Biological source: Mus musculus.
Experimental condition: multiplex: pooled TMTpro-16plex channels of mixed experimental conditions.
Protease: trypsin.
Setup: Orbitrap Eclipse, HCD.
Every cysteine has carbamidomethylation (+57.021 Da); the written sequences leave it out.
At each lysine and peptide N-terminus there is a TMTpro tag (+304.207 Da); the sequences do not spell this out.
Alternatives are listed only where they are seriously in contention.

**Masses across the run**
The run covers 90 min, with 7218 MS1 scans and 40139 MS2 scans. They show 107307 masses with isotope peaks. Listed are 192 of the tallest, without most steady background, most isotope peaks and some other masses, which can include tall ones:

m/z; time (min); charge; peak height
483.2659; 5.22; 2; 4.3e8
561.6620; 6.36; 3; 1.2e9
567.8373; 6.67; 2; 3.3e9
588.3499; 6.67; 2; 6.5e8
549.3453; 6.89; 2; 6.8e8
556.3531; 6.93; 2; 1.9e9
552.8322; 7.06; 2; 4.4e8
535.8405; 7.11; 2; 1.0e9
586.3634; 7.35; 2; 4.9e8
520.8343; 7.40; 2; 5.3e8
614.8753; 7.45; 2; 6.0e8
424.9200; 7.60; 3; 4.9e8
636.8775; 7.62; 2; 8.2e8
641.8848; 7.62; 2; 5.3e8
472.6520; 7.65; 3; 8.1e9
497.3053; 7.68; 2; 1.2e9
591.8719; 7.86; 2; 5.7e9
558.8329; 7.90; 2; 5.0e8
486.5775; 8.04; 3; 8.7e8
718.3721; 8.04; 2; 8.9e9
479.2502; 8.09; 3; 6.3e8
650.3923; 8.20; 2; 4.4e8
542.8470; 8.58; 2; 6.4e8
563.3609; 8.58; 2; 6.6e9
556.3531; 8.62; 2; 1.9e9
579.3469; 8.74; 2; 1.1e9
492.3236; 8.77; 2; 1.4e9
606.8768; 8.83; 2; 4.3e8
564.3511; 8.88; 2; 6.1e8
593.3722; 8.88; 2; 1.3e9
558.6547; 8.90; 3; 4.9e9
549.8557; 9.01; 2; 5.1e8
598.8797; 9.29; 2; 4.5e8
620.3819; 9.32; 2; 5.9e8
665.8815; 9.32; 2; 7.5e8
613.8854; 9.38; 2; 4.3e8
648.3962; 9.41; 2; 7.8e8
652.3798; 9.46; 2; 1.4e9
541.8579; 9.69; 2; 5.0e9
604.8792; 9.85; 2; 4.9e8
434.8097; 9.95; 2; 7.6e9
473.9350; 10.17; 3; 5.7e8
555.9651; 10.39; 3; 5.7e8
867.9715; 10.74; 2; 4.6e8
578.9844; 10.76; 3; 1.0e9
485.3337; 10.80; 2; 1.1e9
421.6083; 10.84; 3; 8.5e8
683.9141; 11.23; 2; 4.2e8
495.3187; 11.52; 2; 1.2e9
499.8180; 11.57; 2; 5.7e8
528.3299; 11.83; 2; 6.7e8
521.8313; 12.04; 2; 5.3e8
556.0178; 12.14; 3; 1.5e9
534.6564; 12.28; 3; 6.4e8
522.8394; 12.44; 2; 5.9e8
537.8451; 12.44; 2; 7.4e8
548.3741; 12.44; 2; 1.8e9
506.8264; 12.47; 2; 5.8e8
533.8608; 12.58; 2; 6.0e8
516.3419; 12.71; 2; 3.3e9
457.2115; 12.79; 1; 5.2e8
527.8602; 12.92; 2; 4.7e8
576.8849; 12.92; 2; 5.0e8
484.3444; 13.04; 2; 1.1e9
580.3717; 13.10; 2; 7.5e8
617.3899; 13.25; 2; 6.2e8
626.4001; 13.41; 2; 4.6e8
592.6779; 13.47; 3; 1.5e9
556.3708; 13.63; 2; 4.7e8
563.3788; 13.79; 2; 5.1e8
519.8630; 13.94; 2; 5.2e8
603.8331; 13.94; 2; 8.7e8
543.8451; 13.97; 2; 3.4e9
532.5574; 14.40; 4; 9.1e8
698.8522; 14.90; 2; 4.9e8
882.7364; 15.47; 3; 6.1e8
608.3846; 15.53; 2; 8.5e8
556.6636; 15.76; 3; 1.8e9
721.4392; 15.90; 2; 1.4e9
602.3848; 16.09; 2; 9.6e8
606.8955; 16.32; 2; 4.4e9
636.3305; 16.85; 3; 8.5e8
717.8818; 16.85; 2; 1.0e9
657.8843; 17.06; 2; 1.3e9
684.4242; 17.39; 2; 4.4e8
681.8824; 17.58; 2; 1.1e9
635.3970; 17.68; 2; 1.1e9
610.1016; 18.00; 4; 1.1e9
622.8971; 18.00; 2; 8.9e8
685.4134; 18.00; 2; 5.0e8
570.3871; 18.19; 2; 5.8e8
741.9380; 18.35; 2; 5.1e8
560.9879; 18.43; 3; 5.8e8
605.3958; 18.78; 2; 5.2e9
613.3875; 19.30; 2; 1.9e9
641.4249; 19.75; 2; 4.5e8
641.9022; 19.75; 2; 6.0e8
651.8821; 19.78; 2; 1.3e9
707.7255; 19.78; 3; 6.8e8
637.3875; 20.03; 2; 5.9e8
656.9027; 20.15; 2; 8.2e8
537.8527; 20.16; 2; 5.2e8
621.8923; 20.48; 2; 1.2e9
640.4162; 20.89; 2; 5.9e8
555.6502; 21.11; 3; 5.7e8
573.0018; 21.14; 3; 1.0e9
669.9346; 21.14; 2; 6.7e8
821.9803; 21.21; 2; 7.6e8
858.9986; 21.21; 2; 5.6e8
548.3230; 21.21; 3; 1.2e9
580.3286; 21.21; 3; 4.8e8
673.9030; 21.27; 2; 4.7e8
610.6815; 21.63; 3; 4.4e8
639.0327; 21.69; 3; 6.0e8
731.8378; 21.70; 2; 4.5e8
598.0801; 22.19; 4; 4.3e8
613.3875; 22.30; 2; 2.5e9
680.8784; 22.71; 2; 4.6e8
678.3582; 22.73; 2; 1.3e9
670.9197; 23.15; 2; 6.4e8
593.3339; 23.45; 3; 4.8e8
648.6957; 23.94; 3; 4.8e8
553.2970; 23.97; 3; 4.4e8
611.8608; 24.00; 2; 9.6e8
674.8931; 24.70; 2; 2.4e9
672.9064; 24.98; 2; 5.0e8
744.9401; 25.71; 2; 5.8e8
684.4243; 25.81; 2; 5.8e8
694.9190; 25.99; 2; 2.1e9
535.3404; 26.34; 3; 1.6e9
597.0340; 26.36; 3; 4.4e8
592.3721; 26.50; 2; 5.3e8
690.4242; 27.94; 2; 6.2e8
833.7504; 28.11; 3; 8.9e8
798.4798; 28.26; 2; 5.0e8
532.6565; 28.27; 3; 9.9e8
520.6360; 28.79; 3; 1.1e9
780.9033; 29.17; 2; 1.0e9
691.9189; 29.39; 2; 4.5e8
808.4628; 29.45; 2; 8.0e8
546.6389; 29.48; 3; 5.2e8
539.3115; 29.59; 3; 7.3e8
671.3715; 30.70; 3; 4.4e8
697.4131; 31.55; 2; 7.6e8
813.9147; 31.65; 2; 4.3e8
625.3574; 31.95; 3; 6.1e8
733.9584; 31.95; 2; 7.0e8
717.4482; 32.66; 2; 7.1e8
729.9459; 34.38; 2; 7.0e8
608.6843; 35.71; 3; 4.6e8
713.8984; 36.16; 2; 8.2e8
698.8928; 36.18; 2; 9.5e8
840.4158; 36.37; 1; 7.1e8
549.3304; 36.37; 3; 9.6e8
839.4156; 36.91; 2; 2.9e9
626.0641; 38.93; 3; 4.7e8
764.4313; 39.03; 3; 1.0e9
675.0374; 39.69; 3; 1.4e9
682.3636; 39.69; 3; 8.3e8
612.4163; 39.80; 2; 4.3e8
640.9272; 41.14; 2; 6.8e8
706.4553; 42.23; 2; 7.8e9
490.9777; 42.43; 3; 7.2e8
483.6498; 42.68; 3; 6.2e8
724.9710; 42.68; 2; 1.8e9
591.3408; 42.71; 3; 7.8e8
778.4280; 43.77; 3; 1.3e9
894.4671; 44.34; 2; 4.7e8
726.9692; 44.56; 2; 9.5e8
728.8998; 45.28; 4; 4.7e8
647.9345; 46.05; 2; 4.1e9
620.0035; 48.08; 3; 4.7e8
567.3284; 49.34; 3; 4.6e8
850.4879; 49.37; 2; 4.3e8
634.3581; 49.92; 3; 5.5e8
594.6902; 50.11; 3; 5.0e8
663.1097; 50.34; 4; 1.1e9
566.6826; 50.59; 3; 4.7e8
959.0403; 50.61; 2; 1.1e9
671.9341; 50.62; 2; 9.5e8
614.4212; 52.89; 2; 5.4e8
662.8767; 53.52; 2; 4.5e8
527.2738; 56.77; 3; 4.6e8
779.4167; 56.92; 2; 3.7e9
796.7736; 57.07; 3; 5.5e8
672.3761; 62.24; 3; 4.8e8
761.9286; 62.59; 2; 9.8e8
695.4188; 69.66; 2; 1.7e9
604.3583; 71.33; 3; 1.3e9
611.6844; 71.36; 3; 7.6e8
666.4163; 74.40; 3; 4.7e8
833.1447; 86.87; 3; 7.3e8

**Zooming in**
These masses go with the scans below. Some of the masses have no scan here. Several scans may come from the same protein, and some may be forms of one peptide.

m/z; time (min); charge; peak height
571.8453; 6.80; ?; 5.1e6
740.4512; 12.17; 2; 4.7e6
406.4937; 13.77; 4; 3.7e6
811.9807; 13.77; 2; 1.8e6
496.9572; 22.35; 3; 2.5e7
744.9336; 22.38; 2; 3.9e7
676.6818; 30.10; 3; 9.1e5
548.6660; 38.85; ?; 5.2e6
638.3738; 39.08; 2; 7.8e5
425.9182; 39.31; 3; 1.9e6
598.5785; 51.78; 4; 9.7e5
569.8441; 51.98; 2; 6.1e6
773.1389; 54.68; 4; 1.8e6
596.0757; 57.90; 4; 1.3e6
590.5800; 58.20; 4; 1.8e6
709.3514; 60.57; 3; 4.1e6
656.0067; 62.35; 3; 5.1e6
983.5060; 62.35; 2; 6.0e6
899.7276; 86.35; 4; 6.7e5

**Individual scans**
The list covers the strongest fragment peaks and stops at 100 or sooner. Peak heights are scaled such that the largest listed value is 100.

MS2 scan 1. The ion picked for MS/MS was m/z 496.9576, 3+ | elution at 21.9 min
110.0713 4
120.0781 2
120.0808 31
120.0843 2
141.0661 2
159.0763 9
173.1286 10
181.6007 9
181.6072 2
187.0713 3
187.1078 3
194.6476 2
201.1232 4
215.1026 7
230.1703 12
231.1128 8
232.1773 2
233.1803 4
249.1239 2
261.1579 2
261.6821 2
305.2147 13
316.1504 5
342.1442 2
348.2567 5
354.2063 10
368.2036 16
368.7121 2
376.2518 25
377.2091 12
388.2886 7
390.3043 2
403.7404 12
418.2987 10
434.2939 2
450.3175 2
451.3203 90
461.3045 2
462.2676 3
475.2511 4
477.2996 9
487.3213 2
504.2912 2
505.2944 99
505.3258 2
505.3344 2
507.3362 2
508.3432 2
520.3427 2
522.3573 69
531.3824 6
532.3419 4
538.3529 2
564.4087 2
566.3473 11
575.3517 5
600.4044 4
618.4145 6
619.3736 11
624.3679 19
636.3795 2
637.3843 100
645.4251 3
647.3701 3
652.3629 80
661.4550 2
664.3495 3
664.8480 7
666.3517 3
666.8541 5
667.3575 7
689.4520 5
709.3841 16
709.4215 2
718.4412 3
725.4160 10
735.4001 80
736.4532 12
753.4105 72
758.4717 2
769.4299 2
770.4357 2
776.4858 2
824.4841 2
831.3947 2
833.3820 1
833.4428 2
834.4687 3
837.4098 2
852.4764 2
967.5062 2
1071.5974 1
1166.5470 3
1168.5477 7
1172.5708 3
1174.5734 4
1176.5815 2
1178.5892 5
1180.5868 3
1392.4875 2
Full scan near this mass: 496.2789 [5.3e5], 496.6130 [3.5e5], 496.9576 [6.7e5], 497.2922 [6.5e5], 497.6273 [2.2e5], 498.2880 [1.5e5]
Top hit: AEFTVDAK, probability 0.99
Source protein: Filamin-A (Flna, Q8BTM8)
Ion assignments:
120.0808 imm(F)
159.0763 DA-CO internal
173.1286 TV-CO internal
187.0713 DA internal
187.1078 VD-CO internal
201.1232 TV internal
215.1026 VD internal
231.1128 FT-H2O internal
249.1239 FT internal
261.6821 y2++
305.2147 tag ion
316.1504 TVD internal
348.2567 a1+
376.2518 b1+
434.2939 y1-NH3+
451.3203 y1+
477.2996 a2+
505.2944 b2+
505.3344 y2-NH3+
522.3573 y2+
619.3736 y3-H2O+
624.3679 a3+
637.3843 y3+
652.3629 b3+
718.4412 y4-H2O+
725.4160 a4+
735.4001 b4-H2O+
736.4532 y4+
753.4105 b4+
824.4841 a5+
834.4687 b5-H2O+
852.4764 b5+
967.5062 b6+

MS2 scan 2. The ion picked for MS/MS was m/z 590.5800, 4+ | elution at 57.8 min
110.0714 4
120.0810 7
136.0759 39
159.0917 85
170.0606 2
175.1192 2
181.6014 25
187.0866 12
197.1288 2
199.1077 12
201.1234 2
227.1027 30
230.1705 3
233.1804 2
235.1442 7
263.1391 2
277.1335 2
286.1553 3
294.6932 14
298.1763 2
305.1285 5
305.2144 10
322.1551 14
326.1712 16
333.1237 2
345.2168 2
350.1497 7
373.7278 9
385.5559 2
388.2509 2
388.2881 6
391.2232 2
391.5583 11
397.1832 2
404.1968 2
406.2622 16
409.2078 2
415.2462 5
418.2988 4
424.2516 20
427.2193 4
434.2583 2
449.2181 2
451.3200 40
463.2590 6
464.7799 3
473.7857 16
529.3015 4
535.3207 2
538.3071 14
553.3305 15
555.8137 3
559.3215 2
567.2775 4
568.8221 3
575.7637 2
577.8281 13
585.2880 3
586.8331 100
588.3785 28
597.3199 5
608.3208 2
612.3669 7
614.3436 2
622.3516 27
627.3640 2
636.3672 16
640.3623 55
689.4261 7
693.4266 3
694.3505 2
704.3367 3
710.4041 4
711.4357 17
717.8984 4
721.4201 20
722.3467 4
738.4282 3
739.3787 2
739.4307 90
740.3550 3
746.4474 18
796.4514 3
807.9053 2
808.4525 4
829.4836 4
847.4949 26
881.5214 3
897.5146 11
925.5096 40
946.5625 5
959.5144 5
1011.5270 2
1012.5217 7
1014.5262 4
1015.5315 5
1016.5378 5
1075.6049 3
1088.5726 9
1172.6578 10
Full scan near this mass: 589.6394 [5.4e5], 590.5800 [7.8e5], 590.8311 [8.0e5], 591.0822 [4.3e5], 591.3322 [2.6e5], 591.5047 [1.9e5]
Top hit: TFSVWYVPEVTGTHK, probability 0.99
Source protein: Filamin-A (Flna, Q8BTM8)
Ion assignments:
110.0714 imm(H)
120.0810 imm(F)
136.0759 imm(Y)
159.0917 imm(W)
197.1288 VP internal
199.1077 PE-CO internal
201.1234 VT internal
227.1027 PE internal
235.1442 YV-CO internal
263.1391 YV internal
286.1553 VW internal
294.6932 y2++
305.2144 tag ion
322.1551 WY-CO internal
326.1712 VPE internal
345.2168 y3++
350.1497 WY internal
373.7278 y4++
391.5583 y8+++
397.1832 TGTH internal
406.2622 b1+
415.2462 y5-H2O++
424.2516 y5++
427.2193 PEVT internal
449.2181 VWY internal
451.3200 y1+
464.7799 y6-H2O++
473.7857 y6++
529.3015 y7-H2O++
535.3207 b2-H2O+
538.3071 y7++
553.3305 b2+
577.8281 y8-H2O++
585.2880 PEVTGT internal
586.8331 y8++
588.3785 y2+
612.3669 a3+
622.3516 b3-H2O+
627.3640 y9-H2O++
636.3672 y9++
640.3623 b3+
689.4261 y3+
711.4357 a4+
717.8984 y10++
721.4201 b4-H2O+
739.4307 b4+
746.4474 y4+
829.4836 y5-H2O+
847.4949 y5+
897.5146 a5+
925.5096 b5+
946.5625 y6+
1075.6049 y7+
1088.5726 b6+
1172.6578 y8+

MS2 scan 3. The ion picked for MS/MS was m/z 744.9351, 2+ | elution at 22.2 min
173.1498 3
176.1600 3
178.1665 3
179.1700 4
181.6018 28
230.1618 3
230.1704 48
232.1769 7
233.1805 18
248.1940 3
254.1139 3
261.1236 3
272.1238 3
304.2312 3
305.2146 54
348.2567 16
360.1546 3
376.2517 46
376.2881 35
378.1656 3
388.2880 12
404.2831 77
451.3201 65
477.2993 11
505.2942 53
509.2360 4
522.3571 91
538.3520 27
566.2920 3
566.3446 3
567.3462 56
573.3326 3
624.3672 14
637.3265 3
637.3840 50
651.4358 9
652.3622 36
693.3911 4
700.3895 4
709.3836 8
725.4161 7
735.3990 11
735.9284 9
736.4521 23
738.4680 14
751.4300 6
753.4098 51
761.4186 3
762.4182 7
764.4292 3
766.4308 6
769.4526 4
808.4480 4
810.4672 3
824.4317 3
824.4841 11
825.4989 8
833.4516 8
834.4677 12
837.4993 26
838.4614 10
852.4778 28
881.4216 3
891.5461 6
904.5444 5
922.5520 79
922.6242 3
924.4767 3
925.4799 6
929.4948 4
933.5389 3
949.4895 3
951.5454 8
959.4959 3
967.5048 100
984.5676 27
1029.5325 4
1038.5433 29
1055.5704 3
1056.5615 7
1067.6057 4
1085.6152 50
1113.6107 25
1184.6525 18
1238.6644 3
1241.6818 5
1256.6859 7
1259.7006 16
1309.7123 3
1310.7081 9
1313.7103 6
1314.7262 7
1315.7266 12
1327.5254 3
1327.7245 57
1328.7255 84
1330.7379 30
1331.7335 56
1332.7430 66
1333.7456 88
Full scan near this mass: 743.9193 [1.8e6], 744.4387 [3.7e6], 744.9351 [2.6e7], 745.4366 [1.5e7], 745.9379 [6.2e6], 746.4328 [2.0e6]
Same neutral mass as scan 1, in a different charge state and at about the same time. Recurring here: scan 1's b3+, b4+, b5+, b6+, y1+, y2+, y3+ and y4+.
Top hit: AEFTVDAK, probability 0.99
Source protein: Filamin-A (Flna, Q8BTM8)
Ion assignments:
305.2146 tag ion
348.2567 a1+
360.1546 EFT-H2O internal
376.2517 b1+
378.1656 EFT internal
451.3201 y1+
477.2993 a2+
505.2942 b2+
522.3571 y2+
624.3672 a3+
637.3840 y3+
652.3622 b3+
725.4161 a4+
735.3990 b4-H2O+
735.9284 p-H2O++
736.4521 y4+
753.4098 b4+
824.4841 a5+
834.4677 b5-H2O+
837.4993 y5+
852.4778 b5+
949.4895 b6-H2O+
967.5048 b6+
984.5676 y6+
1038.5433 b7+
1113.6107 y7+

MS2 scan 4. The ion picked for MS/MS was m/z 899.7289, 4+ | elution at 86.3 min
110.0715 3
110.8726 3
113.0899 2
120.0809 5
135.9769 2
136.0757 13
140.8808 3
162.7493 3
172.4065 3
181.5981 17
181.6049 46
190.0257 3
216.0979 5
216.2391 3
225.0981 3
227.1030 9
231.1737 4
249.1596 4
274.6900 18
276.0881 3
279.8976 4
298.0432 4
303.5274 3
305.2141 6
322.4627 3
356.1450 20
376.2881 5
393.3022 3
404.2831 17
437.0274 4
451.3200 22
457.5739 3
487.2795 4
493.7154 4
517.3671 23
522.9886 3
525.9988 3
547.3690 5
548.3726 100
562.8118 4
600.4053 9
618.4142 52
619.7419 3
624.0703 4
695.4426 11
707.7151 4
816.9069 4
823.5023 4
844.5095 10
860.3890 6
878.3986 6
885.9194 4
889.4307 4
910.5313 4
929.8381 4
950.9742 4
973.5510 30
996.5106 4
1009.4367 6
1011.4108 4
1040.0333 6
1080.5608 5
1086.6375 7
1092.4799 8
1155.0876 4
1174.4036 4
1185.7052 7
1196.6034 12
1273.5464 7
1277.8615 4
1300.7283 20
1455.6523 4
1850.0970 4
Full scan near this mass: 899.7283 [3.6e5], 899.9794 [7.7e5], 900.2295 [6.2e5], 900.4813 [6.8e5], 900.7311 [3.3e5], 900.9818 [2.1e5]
Top hit: VITPEEIVDPNVDEHSVMTYLSQFPK, probability 0.99
Source protein: Filamin-A (Flna, Q8BTM8)
Ion assignments:
110.0715 imm(H)
120.0809 imm(F)
136.0757 imm(Y)
216.0979 SQ internal
225.0981 HS internal
227.1030 PE internal
274.6900 y2++
305.2141 tag ion
356.1450 PEE internal
376.2881 a1+
404.2831 b1+
451.3200 y1+
517.3671 b2+
548.3726 y2+
600.4053 b3-H2O+
618.4142 b3+
695.4426 y3+
823.5023 y4+
844.5095 b5+
910.5313 y5+
973.5510 b6+
996.5106 b15++
1040.0333 b16++
1080.5608 b17-H2O++
1086.6375 b7+
1155.0876 b18++
1185.7052 b8+
1196.6034 b19-H2O++
1300.7283 b9+

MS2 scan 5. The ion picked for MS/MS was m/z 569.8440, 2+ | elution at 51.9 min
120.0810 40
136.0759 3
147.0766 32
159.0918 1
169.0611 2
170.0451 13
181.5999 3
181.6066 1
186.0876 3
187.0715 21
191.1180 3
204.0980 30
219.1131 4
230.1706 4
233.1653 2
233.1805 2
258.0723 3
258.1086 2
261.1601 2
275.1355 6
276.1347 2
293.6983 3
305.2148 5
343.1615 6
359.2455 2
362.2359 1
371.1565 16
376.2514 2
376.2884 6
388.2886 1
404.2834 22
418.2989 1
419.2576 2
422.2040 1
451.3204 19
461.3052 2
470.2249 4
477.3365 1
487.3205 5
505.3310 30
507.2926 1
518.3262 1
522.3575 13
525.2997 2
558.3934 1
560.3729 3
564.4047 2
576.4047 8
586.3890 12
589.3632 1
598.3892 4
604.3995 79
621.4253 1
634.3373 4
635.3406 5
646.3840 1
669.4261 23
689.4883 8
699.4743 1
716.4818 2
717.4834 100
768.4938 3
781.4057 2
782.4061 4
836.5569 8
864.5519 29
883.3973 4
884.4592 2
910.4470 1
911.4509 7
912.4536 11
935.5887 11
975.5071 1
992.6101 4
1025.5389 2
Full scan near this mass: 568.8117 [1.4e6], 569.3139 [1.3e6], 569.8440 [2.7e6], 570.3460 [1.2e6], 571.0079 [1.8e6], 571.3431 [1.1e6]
Top hit: VTVLFAGQ, probability 0.99
Source protein: Filamin-A (Flna, Q8BTM8) (or a close relative)
Ion assignments:
120.0810 imm(F)
147.0766 y1+
186.0876 y2-H2O+
187.0715 y2-NH3+
191.1180 FA-CO internal
204.0980 y2+
219.1131 FA internal
233.1653 LF-CO internal
258.1086 y3-NH3+
261.1601 LF internal
275.1355 y3+
276.1347 FAG internal
305.2148 tag ion
376.2884 a1+
404.2834 b1+
422.2040 y4+
477.3365 a2+
487.3205 b2-H2O+
505.3310 b2+
576.4047 a3+
586.3890 b3-H2O+
604.3995 b3+
689.4883 a4+
699.4743 b4-H2O+
717.4834 b4+
836.5569 a5+
864.5519 b5+
935.5887 b6+
992.6101 b7+

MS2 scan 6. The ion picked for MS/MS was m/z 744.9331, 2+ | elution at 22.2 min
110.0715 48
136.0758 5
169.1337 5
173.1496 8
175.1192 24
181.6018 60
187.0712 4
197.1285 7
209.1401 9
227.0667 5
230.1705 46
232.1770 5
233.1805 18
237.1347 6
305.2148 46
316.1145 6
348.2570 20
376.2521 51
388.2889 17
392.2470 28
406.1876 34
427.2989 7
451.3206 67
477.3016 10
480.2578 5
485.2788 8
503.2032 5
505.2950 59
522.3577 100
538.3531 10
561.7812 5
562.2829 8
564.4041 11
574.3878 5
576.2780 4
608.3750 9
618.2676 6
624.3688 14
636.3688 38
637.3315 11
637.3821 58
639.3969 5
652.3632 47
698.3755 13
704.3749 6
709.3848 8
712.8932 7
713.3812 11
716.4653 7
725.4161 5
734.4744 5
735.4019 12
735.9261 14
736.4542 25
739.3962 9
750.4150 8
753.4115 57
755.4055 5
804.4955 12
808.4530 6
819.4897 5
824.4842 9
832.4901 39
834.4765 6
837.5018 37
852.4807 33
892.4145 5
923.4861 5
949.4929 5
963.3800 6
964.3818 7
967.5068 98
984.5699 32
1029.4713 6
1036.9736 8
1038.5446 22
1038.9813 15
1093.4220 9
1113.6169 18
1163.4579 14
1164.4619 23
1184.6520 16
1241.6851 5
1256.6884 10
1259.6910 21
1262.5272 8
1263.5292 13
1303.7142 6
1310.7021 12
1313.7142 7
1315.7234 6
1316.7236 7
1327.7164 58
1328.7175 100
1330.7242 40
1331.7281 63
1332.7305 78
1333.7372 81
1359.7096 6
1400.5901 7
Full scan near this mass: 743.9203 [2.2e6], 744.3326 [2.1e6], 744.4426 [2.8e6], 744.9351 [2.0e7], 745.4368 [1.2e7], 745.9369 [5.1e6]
Same neutral mass as scan 1, at another charge and at about the same time. Recurring here: scan 1's b3+, b4+, b5+, b6+, y1+, y2+, y3+ and y4+.
Top hit: AEFTVDAK, probability 0.99
Source protein: Filamin-A (Flna, Q8BTM8)
Ion assignments:
305.2148 tag ion
348.2570 a1+
376.2521 b1+
451.3206 y1+
477.3016 a2+
505.2950 b2+
522.3577 y2+
624.3688 a3+
637.3821 y3+
652.3632 b3+
725.4161 a4+
735.4019 b4-H2O+
735.9261 p-H2O++
736.4542 y4+
753.4115 b4+
819.4897 y5-H2O+
824.4842 a5+
834.4765 b5-H2O+
837.5018 y5+
852.4807 b5+
949.4929 b6-H2O+
967.5068 b6+
984.5699 y6+
1038.5446 b7+
1113.6169 y7+

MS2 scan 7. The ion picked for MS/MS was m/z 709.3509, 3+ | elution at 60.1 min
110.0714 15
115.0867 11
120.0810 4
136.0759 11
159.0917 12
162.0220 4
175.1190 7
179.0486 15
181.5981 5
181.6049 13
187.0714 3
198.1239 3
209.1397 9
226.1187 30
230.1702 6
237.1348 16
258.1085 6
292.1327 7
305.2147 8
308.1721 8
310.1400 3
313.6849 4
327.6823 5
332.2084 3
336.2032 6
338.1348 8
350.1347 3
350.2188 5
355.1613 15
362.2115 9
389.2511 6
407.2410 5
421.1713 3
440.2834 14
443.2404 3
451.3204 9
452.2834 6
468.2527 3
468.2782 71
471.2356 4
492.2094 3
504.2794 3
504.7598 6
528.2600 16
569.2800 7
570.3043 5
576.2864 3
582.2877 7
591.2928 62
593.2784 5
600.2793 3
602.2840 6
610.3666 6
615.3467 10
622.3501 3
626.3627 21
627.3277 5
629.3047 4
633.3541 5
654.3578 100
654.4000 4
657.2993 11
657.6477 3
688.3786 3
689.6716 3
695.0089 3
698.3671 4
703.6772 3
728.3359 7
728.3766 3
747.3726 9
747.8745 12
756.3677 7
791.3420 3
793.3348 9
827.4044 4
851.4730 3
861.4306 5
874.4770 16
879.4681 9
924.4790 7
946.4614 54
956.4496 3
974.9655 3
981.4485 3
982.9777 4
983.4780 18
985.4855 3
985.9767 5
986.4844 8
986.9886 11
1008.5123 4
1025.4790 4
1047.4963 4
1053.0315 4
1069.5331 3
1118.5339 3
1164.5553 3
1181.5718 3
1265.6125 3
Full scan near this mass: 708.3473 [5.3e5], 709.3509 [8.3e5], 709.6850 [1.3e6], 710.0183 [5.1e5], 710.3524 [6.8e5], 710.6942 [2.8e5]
Top hit: YWPQEAGEYAVHVLC, probability 0.99
Source protein: Filamin-A (Flna, Q8BTM8)
Ion assignments:
110.0714 imm(H)
136.0759 imm(Y)
159.0917 imm(W)
179.0486 y1+
258.1085 EAG internal
292.1327 y2+
305.2147 tag ion
308.1721 AVH internal
336.2032 VHV internal
350.1347 GEY internal
350.2188 HVL internal
355.1613 PQE internal
407.2410 AVHV internal
421.1713 AGEY internal
440.2834 a1+
468.2782 b1+
471.2356 YAVH internal
528.2600 y4+
626.3627 a2+
627.3277 y5+
654.3578 b2+
698.3671 y6+
703.6772 p-NH3+++
728.3359 y13-NH3++
851.4730 a4+
861.4306 y7+
879.4681 b4+
1008.5123 b5+
1047.4963 y9+
1118.5339 y10+
1265.6125 b8+

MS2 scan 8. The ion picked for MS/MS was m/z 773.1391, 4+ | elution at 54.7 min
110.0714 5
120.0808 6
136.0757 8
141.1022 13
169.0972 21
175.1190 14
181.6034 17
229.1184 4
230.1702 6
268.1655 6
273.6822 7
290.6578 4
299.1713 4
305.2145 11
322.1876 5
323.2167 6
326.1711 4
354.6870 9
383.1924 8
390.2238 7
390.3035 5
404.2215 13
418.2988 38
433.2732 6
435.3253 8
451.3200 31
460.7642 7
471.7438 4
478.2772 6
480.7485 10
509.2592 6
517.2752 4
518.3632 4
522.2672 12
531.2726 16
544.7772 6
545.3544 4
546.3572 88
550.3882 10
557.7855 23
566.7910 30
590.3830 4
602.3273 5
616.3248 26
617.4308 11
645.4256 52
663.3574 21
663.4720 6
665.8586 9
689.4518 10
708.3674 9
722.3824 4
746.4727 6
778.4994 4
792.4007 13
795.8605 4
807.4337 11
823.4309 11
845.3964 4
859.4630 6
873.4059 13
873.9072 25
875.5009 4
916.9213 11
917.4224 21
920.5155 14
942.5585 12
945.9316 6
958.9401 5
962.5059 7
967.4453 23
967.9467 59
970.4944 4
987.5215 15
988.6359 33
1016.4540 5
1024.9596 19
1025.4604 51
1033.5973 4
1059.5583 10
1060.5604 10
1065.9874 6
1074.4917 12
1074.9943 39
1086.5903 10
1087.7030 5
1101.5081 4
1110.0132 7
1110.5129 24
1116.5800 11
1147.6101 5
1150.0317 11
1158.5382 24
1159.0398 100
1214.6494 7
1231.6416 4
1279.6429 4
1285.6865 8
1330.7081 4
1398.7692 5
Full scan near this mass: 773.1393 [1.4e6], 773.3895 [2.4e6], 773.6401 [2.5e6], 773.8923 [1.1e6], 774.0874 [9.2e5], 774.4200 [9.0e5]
Top hit: no peptide assigned

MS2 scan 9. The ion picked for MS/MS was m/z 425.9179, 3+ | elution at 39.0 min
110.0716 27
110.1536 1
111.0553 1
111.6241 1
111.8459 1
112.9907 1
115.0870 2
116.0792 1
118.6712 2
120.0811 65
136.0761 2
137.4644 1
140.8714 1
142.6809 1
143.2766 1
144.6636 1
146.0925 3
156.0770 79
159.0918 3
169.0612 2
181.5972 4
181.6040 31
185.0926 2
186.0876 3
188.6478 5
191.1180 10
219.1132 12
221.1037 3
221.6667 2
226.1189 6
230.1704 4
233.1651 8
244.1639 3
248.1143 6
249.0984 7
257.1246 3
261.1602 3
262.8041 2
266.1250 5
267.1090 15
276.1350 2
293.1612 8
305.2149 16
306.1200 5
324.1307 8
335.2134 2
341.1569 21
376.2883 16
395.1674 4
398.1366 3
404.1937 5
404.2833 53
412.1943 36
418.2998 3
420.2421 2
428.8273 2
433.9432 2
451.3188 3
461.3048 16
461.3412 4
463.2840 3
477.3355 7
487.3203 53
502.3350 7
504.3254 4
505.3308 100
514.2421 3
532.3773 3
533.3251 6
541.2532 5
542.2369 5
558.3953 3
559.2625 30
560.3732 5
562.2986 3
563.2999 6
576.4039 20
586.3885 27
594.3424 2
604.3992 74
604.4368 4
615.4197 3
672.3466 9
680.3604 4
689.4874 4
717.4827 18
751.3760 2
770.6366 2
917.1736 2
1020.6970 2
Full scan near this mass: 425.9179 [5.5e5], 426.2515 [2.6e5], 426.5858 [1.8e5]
Compared with scan 5, the neutral mass is about 137.06 Da heavier. Recurring here: that scan's b1+, b2+, b3+ and b4+. Moved by the same mass: scan 5's y2+ to 341.1569 (y3+ here), y3+ to 412.1943 (y4+ here), y4+ to 559.2625 (y5+ here).
Top hit: VTVLFAGQH, probability 0.99
Source protein: Filamin-A (Flna, Q8BTM8)
Ion assignments:
110.0716 imm(H)
120.0811 imm(F)
156.0770 y1+
186.0876 GQ internal
191.1180 FA-CO internal
219.1132 FA internal
233.1651 LF-CO internal
257.1246 AGQ internal
261.1602 LF internal
266.1250 y2-H2O+
267.1090 y2-NH3+
276.1350 FAG internal
305.2149 tag ion
324.1307 y3-NH3+
341.1569 y3+
376.2883 a1+
395.1674 y4-NH3+
404.1937 FAGQ internal
404.2833 b1+
412.1943 y4+
420.2421 p-NH3+++
477.3355 a2+
487.3203 b2-H2O+
505.3308 b2+
542.2369 y5-NH3+
559.2625 y5+
576.4039 a3+
586.3885 b3-H2O+
604.3992 b3+
672.3466 y6+
689.4874 a4+
717.4827 b4+

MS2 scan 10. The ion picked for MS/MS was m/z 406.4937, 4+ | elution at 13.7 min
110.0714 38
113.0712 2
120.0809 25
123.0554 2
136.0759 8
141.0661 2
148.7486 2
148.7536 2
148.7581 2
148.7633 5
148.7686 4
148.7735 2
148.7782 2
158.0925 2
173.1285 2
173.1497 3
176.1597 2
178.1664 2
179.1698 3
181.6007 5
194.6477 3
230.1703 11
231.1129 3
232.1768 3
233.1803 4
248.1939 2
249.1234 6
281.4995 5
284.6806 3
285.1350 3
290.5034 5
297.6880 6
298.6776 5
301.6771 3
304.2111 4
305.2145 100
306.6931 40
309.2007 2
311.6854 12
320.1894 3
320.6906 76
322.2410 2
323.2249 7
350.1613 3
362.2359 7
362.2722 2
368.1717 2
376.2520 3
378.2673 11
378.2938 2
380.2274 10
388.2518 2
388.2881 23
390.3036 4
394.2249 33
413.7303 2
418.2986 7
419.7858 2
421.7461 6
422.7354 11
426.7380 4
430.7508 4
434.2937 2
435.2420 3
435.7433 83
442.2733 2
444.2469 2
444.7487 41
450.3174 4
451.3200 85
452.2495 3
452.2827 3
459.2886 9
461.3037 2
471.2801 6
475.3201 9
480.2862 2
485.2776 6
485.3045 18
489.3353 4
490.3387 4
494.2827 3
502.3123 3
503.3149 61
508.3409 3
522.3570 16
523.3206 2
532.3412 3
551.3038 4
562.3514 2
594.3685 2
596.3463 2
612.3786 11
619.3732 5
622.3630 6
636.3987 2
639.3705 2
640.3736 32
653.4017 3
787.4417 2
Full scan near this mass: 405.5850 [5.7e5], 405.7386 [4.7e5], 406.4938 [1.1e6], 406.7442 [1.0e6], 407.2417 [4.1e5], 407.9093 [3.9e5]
Top hit: PTHFTVNAK, probability 0.99
Source protein: Filamin-A (Flna, Q8BTM8)
Ion assignments:
110.0714 imm(H)
120.0809 imm(F)
231.1129 FT-H2O internal
249.1234 FT internal
285.1350 HF internal
305.2145 tag ion
311.6854 b3-H2O++
320.6906 b3++
394.2249 b4++
434.2937 y1-NH3+
435.7433 b5-H2O++
444.7487 b5++
451.3200 y1+
475.3201 a2+
485.2776 b6-H2O++
485.3045 b2-H2O+
494.2827 b6++
503.3149 b2+
522.3570 y2+
551.3038 b7++
612.3786 a3+
619.3732 y3-NH3+
622.3630 b3-H2O+
636.3987 y3+
640.3736 b3+
787.4417 b4+

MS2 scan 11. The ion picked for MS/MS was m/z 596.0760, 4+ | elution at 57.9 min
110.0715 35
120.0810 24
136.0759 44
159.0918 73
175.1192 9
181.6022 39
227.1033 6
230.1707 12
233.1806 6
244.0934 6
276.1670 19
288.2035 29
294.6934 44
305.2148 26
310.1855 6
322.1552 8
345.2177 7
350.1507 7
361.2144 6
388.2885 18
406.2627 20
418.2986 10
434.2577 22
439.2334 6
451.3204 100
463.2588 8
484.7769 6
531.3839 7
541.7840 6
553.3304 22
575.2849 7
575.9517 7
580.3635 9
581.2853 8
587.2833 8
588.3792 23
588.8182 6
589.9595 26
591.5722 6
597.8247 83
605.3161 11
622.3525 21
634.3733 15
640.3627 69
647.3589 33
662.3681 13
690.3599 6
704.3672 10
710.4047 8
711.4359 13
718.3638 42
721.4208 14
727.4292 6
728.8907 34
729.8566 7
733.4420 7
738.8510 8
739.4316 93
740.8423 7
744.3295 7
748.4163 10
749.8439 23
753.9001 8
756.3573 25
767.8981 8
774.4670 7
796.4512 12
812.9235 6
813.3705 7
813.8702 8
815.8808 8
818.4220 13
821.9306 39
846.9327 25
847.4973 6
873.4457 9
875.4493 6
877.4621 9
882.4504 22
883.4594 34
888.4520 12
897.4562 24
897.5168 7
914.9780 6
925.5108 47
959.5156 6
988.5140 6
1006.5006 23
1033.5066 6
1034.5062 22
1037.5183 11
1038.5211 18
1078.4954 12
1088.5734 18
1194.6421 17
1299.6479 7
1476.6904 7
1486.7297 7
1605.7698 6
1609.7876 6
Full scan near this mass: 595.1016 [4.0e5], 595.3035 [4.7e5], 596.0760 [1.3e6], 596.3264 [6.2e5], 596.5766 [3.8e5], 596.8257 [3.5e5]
Relative to scan 2, this peptide measures about 21.98 Da heavier. The peaks in common include that scan's b4+, b5+, b6+, y1+, y2+, y2++, y3++ and y5+. Moved by the same mass, divided by the ion's charge: scan 2's y8+ to 1194.6421, y8++ to 597.8247, y9++ to 647.3589, y10++ to 728.8907.
Top hit: TFSVWYVPEVTGTHK and a sodium ion in place of a proton (+21.982 Da), position not fixed by the fragments, probability 0.90
Source protein: Filamin-A (Flna, Q8BTM8)
Ion assignments:
110.0715 imm(H)
120.0810 imm(F)
136.0759 imm(Y)
159.0918 imm(W)
294.6934 y2++
305.2148 tag ion
322.1552 WY-CO internal
345.2177 y3++
350.1507 WY internal
406.2627 b1+
451.3204 y1+
553.3304 b2+
588.3792 y2+
588.8182 y8-H2O++
591.5722 p-H2O++++
597.8247 y8++
622.3525 b3-H2O+
640.3627 b3+
647.3589 y9++
711.4359 a4+
721.4208 b4-H2O+
728.8907 y10++
739.4316 b4+
812.9235 y11-H2O++
821.9306 y11++
847.4973 y5+
897.5168 a5+
914.9780 y13++
925.5108 b5+
988.5140 y14++
1088.5734 b6+
1194.6421 y8+

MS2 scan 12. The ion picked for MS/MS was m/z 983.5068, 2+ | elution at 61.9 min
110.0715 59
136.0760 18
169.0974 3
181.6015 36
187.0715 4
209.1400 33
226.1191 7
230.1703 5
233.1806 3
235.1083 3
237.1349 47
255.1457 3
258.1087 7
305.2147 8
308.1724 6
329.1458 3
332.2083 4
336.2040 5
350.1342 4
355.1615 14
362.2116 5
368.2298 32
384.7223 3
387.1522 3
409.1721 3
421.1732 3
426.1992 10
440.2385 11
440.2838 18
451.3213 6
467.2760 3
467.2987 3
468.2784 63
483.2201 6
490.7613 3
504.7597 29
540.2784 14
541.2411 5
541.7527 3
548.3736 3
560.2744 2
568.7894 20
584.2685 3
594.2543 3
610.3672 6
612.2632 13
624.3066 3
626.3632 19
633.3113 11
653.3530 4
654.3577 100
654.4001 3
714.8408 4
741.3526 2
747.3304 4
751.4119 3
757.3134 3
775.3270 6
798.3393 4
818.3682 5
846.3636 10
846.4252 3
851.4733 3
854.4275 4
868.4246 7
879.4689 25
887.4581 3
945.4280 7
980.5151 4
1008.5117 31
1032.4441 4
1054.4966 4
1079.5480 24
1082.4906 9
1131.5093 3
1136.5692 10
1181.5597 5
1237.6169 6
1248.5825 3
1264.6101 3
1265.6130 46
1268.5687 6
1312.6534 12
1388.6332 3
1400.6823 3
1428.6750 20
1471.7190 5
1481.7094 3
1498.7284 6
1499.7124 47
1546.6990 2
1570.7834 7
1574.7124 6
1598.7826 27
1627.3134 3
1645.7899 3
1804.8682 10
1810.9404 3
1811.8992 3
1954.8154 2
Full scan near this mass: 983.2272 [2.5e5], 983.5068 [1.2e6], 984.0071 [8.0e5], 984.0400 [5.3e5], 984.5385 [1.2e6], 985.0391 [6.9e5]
Compared with scan 7, this peptide measures about 160.03 Da lighter. Recurring here: that scan's b1+, b2+, b4+, b5+ and b8+. Moved by the same mass: that scan's y4+ to 368.2298 (y3+ here), y5+ to 467.2987 (y4+ here), y9+ to 887.4581 (y8+ here).
Top hit: YWPQEAGEYAVHVL, probability 0.99
Source protein: Filamin-A (Flna, Q8BTM8)
Ion assignments:
110.0715 imm(H)
136.0760 imm(Y)
187.0715 GE internal
209.1400 VH-CO internal
226.1191 PQ internal
235.1083 YA internal
237.1349 VH internal
258.1087 QE internal
305.2147 tag ion
308.1724 AVH internal
329.1458 QEA internal
336.2040 VHV internal
350.1342 GEY internal
355.1615 PQE internal
368.2298 y3+
387.1522 EAGE internal
421.1732 AGEY internal
426.1992 PQEA internal
440.2838 a1+
467.2987 y4+
468.2784 b1+
483.2201 PQEAG internal
541.2411 WPQE internal
612.2632 PQEAGE internal
626.3632 a2+
654.3577 b2+
741.3526 y13-NH3++
751.4119 b3+
851.4733 a4+
868.4246 b12++
879.4689 b4+
887.4581 y8+
980.5151 a5+
1008.5117 b5+
1079.5480 b6+
1136.5692 b7+
1237.6169 a8+
1248.5825 b8-NH3+
1265.6130 b8+
1312.6534 y12+
1400.6823 a9+
1428.6750 b9+
1471.7190 a10+
1481.7094 b10-H2O+
1498.7284 y13+
1499.7124 b10+
1570.7834 a11+
1598.7826 b11+

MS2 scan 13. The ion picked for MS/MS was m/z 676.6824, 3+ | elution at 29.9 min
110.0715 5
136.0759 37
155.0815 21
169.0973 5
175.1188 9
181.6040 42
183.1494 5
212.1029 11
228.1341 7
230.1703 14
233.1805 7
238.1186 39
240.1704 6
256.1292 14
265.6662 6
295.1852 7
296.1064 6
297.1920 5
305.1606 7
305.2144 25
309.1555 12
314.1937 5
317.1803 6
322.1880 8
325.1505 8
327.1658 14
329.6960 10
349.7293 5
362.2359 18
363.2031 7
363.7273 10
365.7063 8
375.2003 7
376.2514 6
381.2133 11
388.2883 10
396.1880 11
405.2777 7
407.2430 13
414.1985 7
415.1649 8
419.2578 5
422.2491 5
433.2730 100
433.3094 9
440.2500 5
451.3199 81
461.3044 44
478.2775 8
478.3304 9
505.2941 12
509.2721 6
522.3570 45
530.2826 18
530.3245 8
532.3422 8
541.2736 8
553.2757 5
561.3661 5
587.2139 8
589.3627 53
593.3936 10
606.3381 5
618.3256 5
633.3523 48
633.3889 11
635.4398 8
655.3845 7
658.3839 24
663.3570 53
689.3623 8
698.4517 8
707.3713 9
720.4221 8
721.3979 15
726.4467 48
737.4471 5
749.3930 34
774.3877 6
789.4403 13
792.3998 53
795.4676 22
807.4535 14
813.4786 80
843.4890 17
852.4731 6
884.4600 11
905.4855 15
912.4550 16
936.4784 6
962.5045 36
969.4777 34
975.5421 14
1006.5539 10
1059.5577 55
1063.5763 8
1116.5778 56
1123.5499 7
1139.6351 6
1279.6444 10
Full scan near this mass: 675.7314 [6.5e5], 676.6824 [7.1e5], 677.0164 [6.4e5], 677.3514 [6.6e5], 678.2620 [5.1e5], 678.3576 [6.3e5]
Top hit: GVQCYGPGIEGQGVFR, probability 0.99
Source protein: Filamin-A (Flna, Q8BTM8)
Ion assignments:
136.0759 imm(Y)
175.1188 y1+
212.1029 GPG internal
305.1606 y2-NH3+
305.2144 tag ion
322.1880 y2+
362.2359 b1+
433.3094 a2+
461.3044 b2+
478.2775 y4+
530.2826 y10++
561.3661 a3+
589.3627 b3+
606.3381 y5+
663.3570 y6+
721.3979 a4+
749.3930 b4+
774.3877 y7-H2O+
792.3998 y7+
884.4600 a5+
905.4855 y8+
912.4550 b5+
962.5045 y9+
969.4777 b6+
1059.5577 y10+
1116.5778 y11+
1123.5499 b8+
1279.6444 y12+

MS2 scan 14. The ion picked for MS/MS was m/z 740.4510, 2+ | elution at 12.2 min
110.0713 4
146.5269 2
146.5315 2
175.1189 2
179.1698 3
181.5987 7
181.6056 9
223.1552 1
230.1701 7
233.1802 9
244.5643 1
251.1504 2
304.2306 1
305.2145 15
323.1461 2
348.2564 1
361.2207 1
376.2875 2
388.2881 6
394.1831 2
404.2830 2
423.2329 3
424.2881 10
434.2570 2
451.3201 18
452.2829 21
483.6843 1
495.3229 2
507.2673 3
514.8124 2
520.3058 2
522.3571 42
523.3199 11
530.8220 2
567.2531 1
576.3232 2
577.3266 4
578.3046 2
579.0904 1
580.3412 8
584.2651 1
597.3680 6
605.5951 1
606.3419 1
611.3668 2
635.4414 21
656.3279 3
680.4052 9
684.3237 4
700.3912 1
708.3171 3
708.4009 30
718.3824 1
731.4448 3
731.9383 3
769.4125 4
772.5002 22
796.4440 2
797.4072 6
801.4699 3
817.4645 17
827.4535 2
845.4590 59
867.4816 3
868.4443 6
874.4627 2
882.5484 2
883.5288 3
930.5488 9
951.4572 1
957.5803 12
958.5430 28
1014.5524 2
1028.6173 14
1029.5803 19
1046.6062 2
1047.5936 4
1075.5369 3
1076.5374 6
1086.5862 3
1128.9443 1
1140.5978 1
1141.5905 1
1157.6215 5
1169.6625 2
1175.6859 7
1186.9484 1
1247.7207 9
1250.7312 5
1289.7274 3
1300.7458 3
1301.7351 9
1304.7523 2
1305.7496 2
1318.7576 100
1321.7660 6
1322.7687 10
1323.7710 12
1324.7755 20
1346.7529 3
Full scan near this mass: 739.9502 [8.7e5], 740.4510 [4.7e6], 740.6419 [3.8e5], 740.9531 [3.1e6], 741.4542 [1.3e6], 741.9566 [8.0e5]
Top hit: FAGQHIAK, probability 0.99
Source protein: Filamin-A (Flna, Q8BTM8)
Ion assignments:
110.0713 imm(H)
223.1552 HI-CO internal
251.1504 HI internal
305.2145 tag ion
323.1461 GQH internal
394.1831 AGQH internal
423.2329 b5++
424.2881 a1+
451.3201 y1+
452.2829 b1+
495.3229 a2+
514.8124 y7++
522.3571 y2+
523.3199 b2+
580.3412 b3+
635.4414 y3+
680.4052 a4+
708.4009 b4+
731.4448 p-H2O++
731.9383 p-NH3++
772.5002 y4+
817.4645 a5+
827.4535 b5-H2O+
845.4590 b5+
883.5288 y5-NH3+
930.5488 a6+
957.5803 y6+
958.5430 b6+
1028.6173 y7+
1029.5803 b7+

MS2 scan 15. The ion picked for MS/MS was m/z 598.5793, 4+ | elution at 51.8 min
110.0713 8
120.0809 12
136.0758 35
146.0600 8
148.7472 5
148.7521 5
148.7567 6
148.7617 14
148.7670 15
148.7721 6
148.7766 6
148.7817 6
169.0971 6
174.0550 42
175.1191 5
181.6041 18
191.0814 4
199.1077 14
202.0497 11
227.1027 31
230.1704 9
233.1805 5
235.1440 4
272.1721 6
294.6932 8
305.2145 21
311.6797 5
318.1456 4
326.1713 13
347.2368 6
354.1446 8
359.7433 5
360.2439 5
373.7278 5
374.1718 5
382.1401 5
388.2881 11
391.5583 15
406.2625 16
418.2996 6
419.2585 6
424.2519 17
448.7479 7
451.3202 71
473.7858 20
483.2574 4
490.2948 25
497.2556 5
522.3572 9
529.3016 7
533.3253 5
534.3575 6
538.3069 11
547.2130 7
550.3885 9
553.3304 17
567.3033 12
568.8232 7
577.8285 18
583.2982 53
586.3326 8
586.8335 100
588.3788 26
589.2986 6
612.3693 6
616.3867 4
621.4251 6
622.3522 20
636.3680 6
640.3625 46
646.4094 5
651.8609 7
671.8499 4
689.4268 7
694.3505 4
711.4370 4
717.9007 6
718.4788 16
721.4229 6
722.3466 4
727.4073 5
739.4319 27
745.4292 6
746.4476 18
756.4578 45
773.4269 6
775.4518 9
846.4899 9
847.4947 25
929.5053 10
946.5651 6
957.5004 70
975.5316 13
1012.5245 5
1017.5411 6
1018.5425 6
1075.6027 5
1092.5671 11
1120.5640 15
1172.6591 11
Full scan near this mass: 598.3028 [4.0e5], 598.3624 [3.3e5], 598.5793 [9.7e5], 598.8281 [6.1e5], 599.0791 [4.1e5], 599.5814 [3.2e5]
Relative to scan 2, the neutral mass is about 32.00 Da heavier. Recurring here: that scan's y6++, y7+, y7++, y8+, y8++, y8+++, y9++ and y10++. Moved by the same mass: scan 2's b5+ to 957.5004, b6+ to 1120.5640.
Top hit: TFSVW[Dioxidation]YVPEVTGTHK, probability 0.90
Source protein: Filamin-A (Flna, Q8BTM8)
Ion assignments:
110.0713 imm(H)
120.0809 imm(F)
136.0758 imm(Y)
199.1077 PE-CO internal
227.1027 PE internal
294.6932 y2++
305.2145 tag ion
318.1456 VW[Dioxidation] internal
326.1713 VPE internal
354.1446 W[Dioxidation]Y-CO internal
373.7278 y4++
382.1401 W[Dioxidation]Y internal
391.5583 y8+++
406.2625 b1+
424.2519 y5++
451.3202 y1+
473.7858 y6++
529.3016 y7-H2O++
538.3069 y7++
553.3304 b2+
577.8285 y8-H2O++
586.8335 y8++
588.3788 y2+
612.3693 a3+
622.3522 b3-H2O+
636.3680 y9++
640.3625 b3+
689.4268 y3+
711.4370 a4+
717.9007 y10++
721.4229 b4-H2O+
739.4319 b4+
746.4476 y4+
847.4947 y5+
929.5053 a5+
946.5651 y6+
957.5004 b5+
1075.6027 y7+
1092.5671 a6+
1120.5640 b6+
1172.6591 y8+

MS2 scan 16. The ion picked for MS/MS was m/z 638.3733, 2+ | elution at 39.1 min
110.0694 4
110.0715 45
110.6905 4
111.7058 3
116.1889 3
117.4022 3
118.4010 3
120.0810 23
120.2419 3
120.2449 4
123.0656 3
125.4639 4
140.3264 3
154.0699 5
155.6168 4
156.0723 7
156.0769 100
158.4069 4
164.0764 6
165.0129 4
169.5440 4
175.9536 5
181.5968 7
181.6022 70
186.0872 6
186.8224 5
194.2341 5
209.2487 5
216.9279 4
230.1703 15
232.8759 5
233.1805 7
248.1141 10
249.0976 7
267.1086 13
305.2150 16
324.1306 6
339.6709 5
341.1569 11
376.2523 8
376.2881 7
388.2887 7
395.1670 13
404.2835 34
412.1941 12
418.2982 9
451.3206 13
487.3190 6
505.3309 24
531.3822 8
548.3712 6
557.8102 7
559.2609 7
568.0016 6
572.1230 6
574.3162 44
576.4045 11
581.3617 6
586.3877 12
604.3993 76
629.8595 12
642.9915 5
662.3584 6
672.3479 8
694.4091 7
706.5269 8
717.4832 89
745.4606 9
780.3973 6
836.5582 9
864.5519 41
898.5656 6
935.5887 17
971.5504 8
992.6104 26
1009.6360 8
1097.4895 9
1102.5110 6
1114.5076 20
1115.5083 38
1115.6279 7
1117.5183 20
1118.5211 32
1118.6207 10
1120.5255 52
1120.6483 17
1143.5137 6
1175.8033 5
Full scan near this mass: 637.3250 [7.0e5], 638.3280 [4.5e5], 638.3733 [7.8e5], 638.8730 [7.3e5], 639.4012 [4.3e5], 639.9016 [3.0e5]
The same neutral mass as scan 9, at another charge and at about the same time. The peaks in common include scan 9's b2+, b3+, b4+, y1+, y3+, y4+, y5+ and y6+.
Top hit: VTVLFAGQH, probability 0.99
Source protein: Filamin-A (Flna, Q8BTM8)
Ion assignments:
110.0715 imm(H)
120.0810 imm(F)
156.0769 y1+
186.0872 GQ internal
267.1086 y2-NH3+
305.2150 tag ion
324.1306 y3-NH3+
341.1569 y3+
376.2881 a1+
395.1670 y4-NH3+
404.2835 b1+
412.1941 y4+
487.3190 b2-H2O+
505.3309 b2+
559.2609 y5+
576.4045 a3+
586.3877 b3-H2O+
604.3993 b3+
629.8595 p-NH3++
672.3479 y6+
717.4832 b4+
836.5582 a5+
864.5519 b5+
935.5887 b6+
992.6104 b7+

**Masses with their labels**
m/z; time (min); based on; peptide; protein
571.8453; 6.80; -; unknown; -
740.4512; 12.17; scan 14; FAGQHIAK; Flna
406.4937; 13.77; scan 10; PTHFTVNAK; Flna
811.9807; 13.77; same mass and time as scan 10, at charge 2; PTHFTVNAK; Flna
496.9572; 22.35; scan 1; AEFTVDAK; Flna
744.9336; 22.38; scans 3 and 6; AEFTVDAK; Flna
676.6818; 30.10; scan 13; GVQCYGPGIEGQGVFR; Flna
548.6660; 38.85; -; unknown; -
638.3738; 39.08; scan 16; VTVLFAGQH; Flna
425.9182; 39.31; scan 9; VTVLFAGQH; Flna
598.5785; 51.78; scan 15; TFSVW[Dioxidation]YVPEVTGTHK; Flna
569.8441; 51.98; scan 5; VTVLFAGQ; Flna (or a close relative)
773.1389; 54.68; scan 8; unknown; -
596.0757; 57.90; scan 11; TFSVWYVPEVTGTHK, carrying a sodium ion in place of a proton (+21.982 Da) at an undetermined site; Flna
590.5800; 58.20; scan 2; TFSVWYVPEVTGTHK; Flna
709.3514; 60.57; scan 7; YWPQEAGEYAVHVLC; Flna
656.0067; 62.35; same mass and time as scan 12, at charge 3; YWPQEAGEYAVHVL; Flna
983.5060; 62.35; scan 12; YWPQEAGEYAVHVL; Flna
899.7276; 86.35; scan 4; VITPEEIVDPNVDEHSVMTYLSQFPK; Flna

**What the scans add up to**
- Scans 1, 2, 3, 4, 5, 6, 7, 9, 10, 11, 12, 13, 14, 15 and 16: 10 peptides of Filamin-A (Flna, Q8BTM8). These scans cover residues 241-266, 341-367, 635-649, 693-700, 892-900 and 1257-1272 of its 2647 residues. 1 of the peptides could also come from a close relative.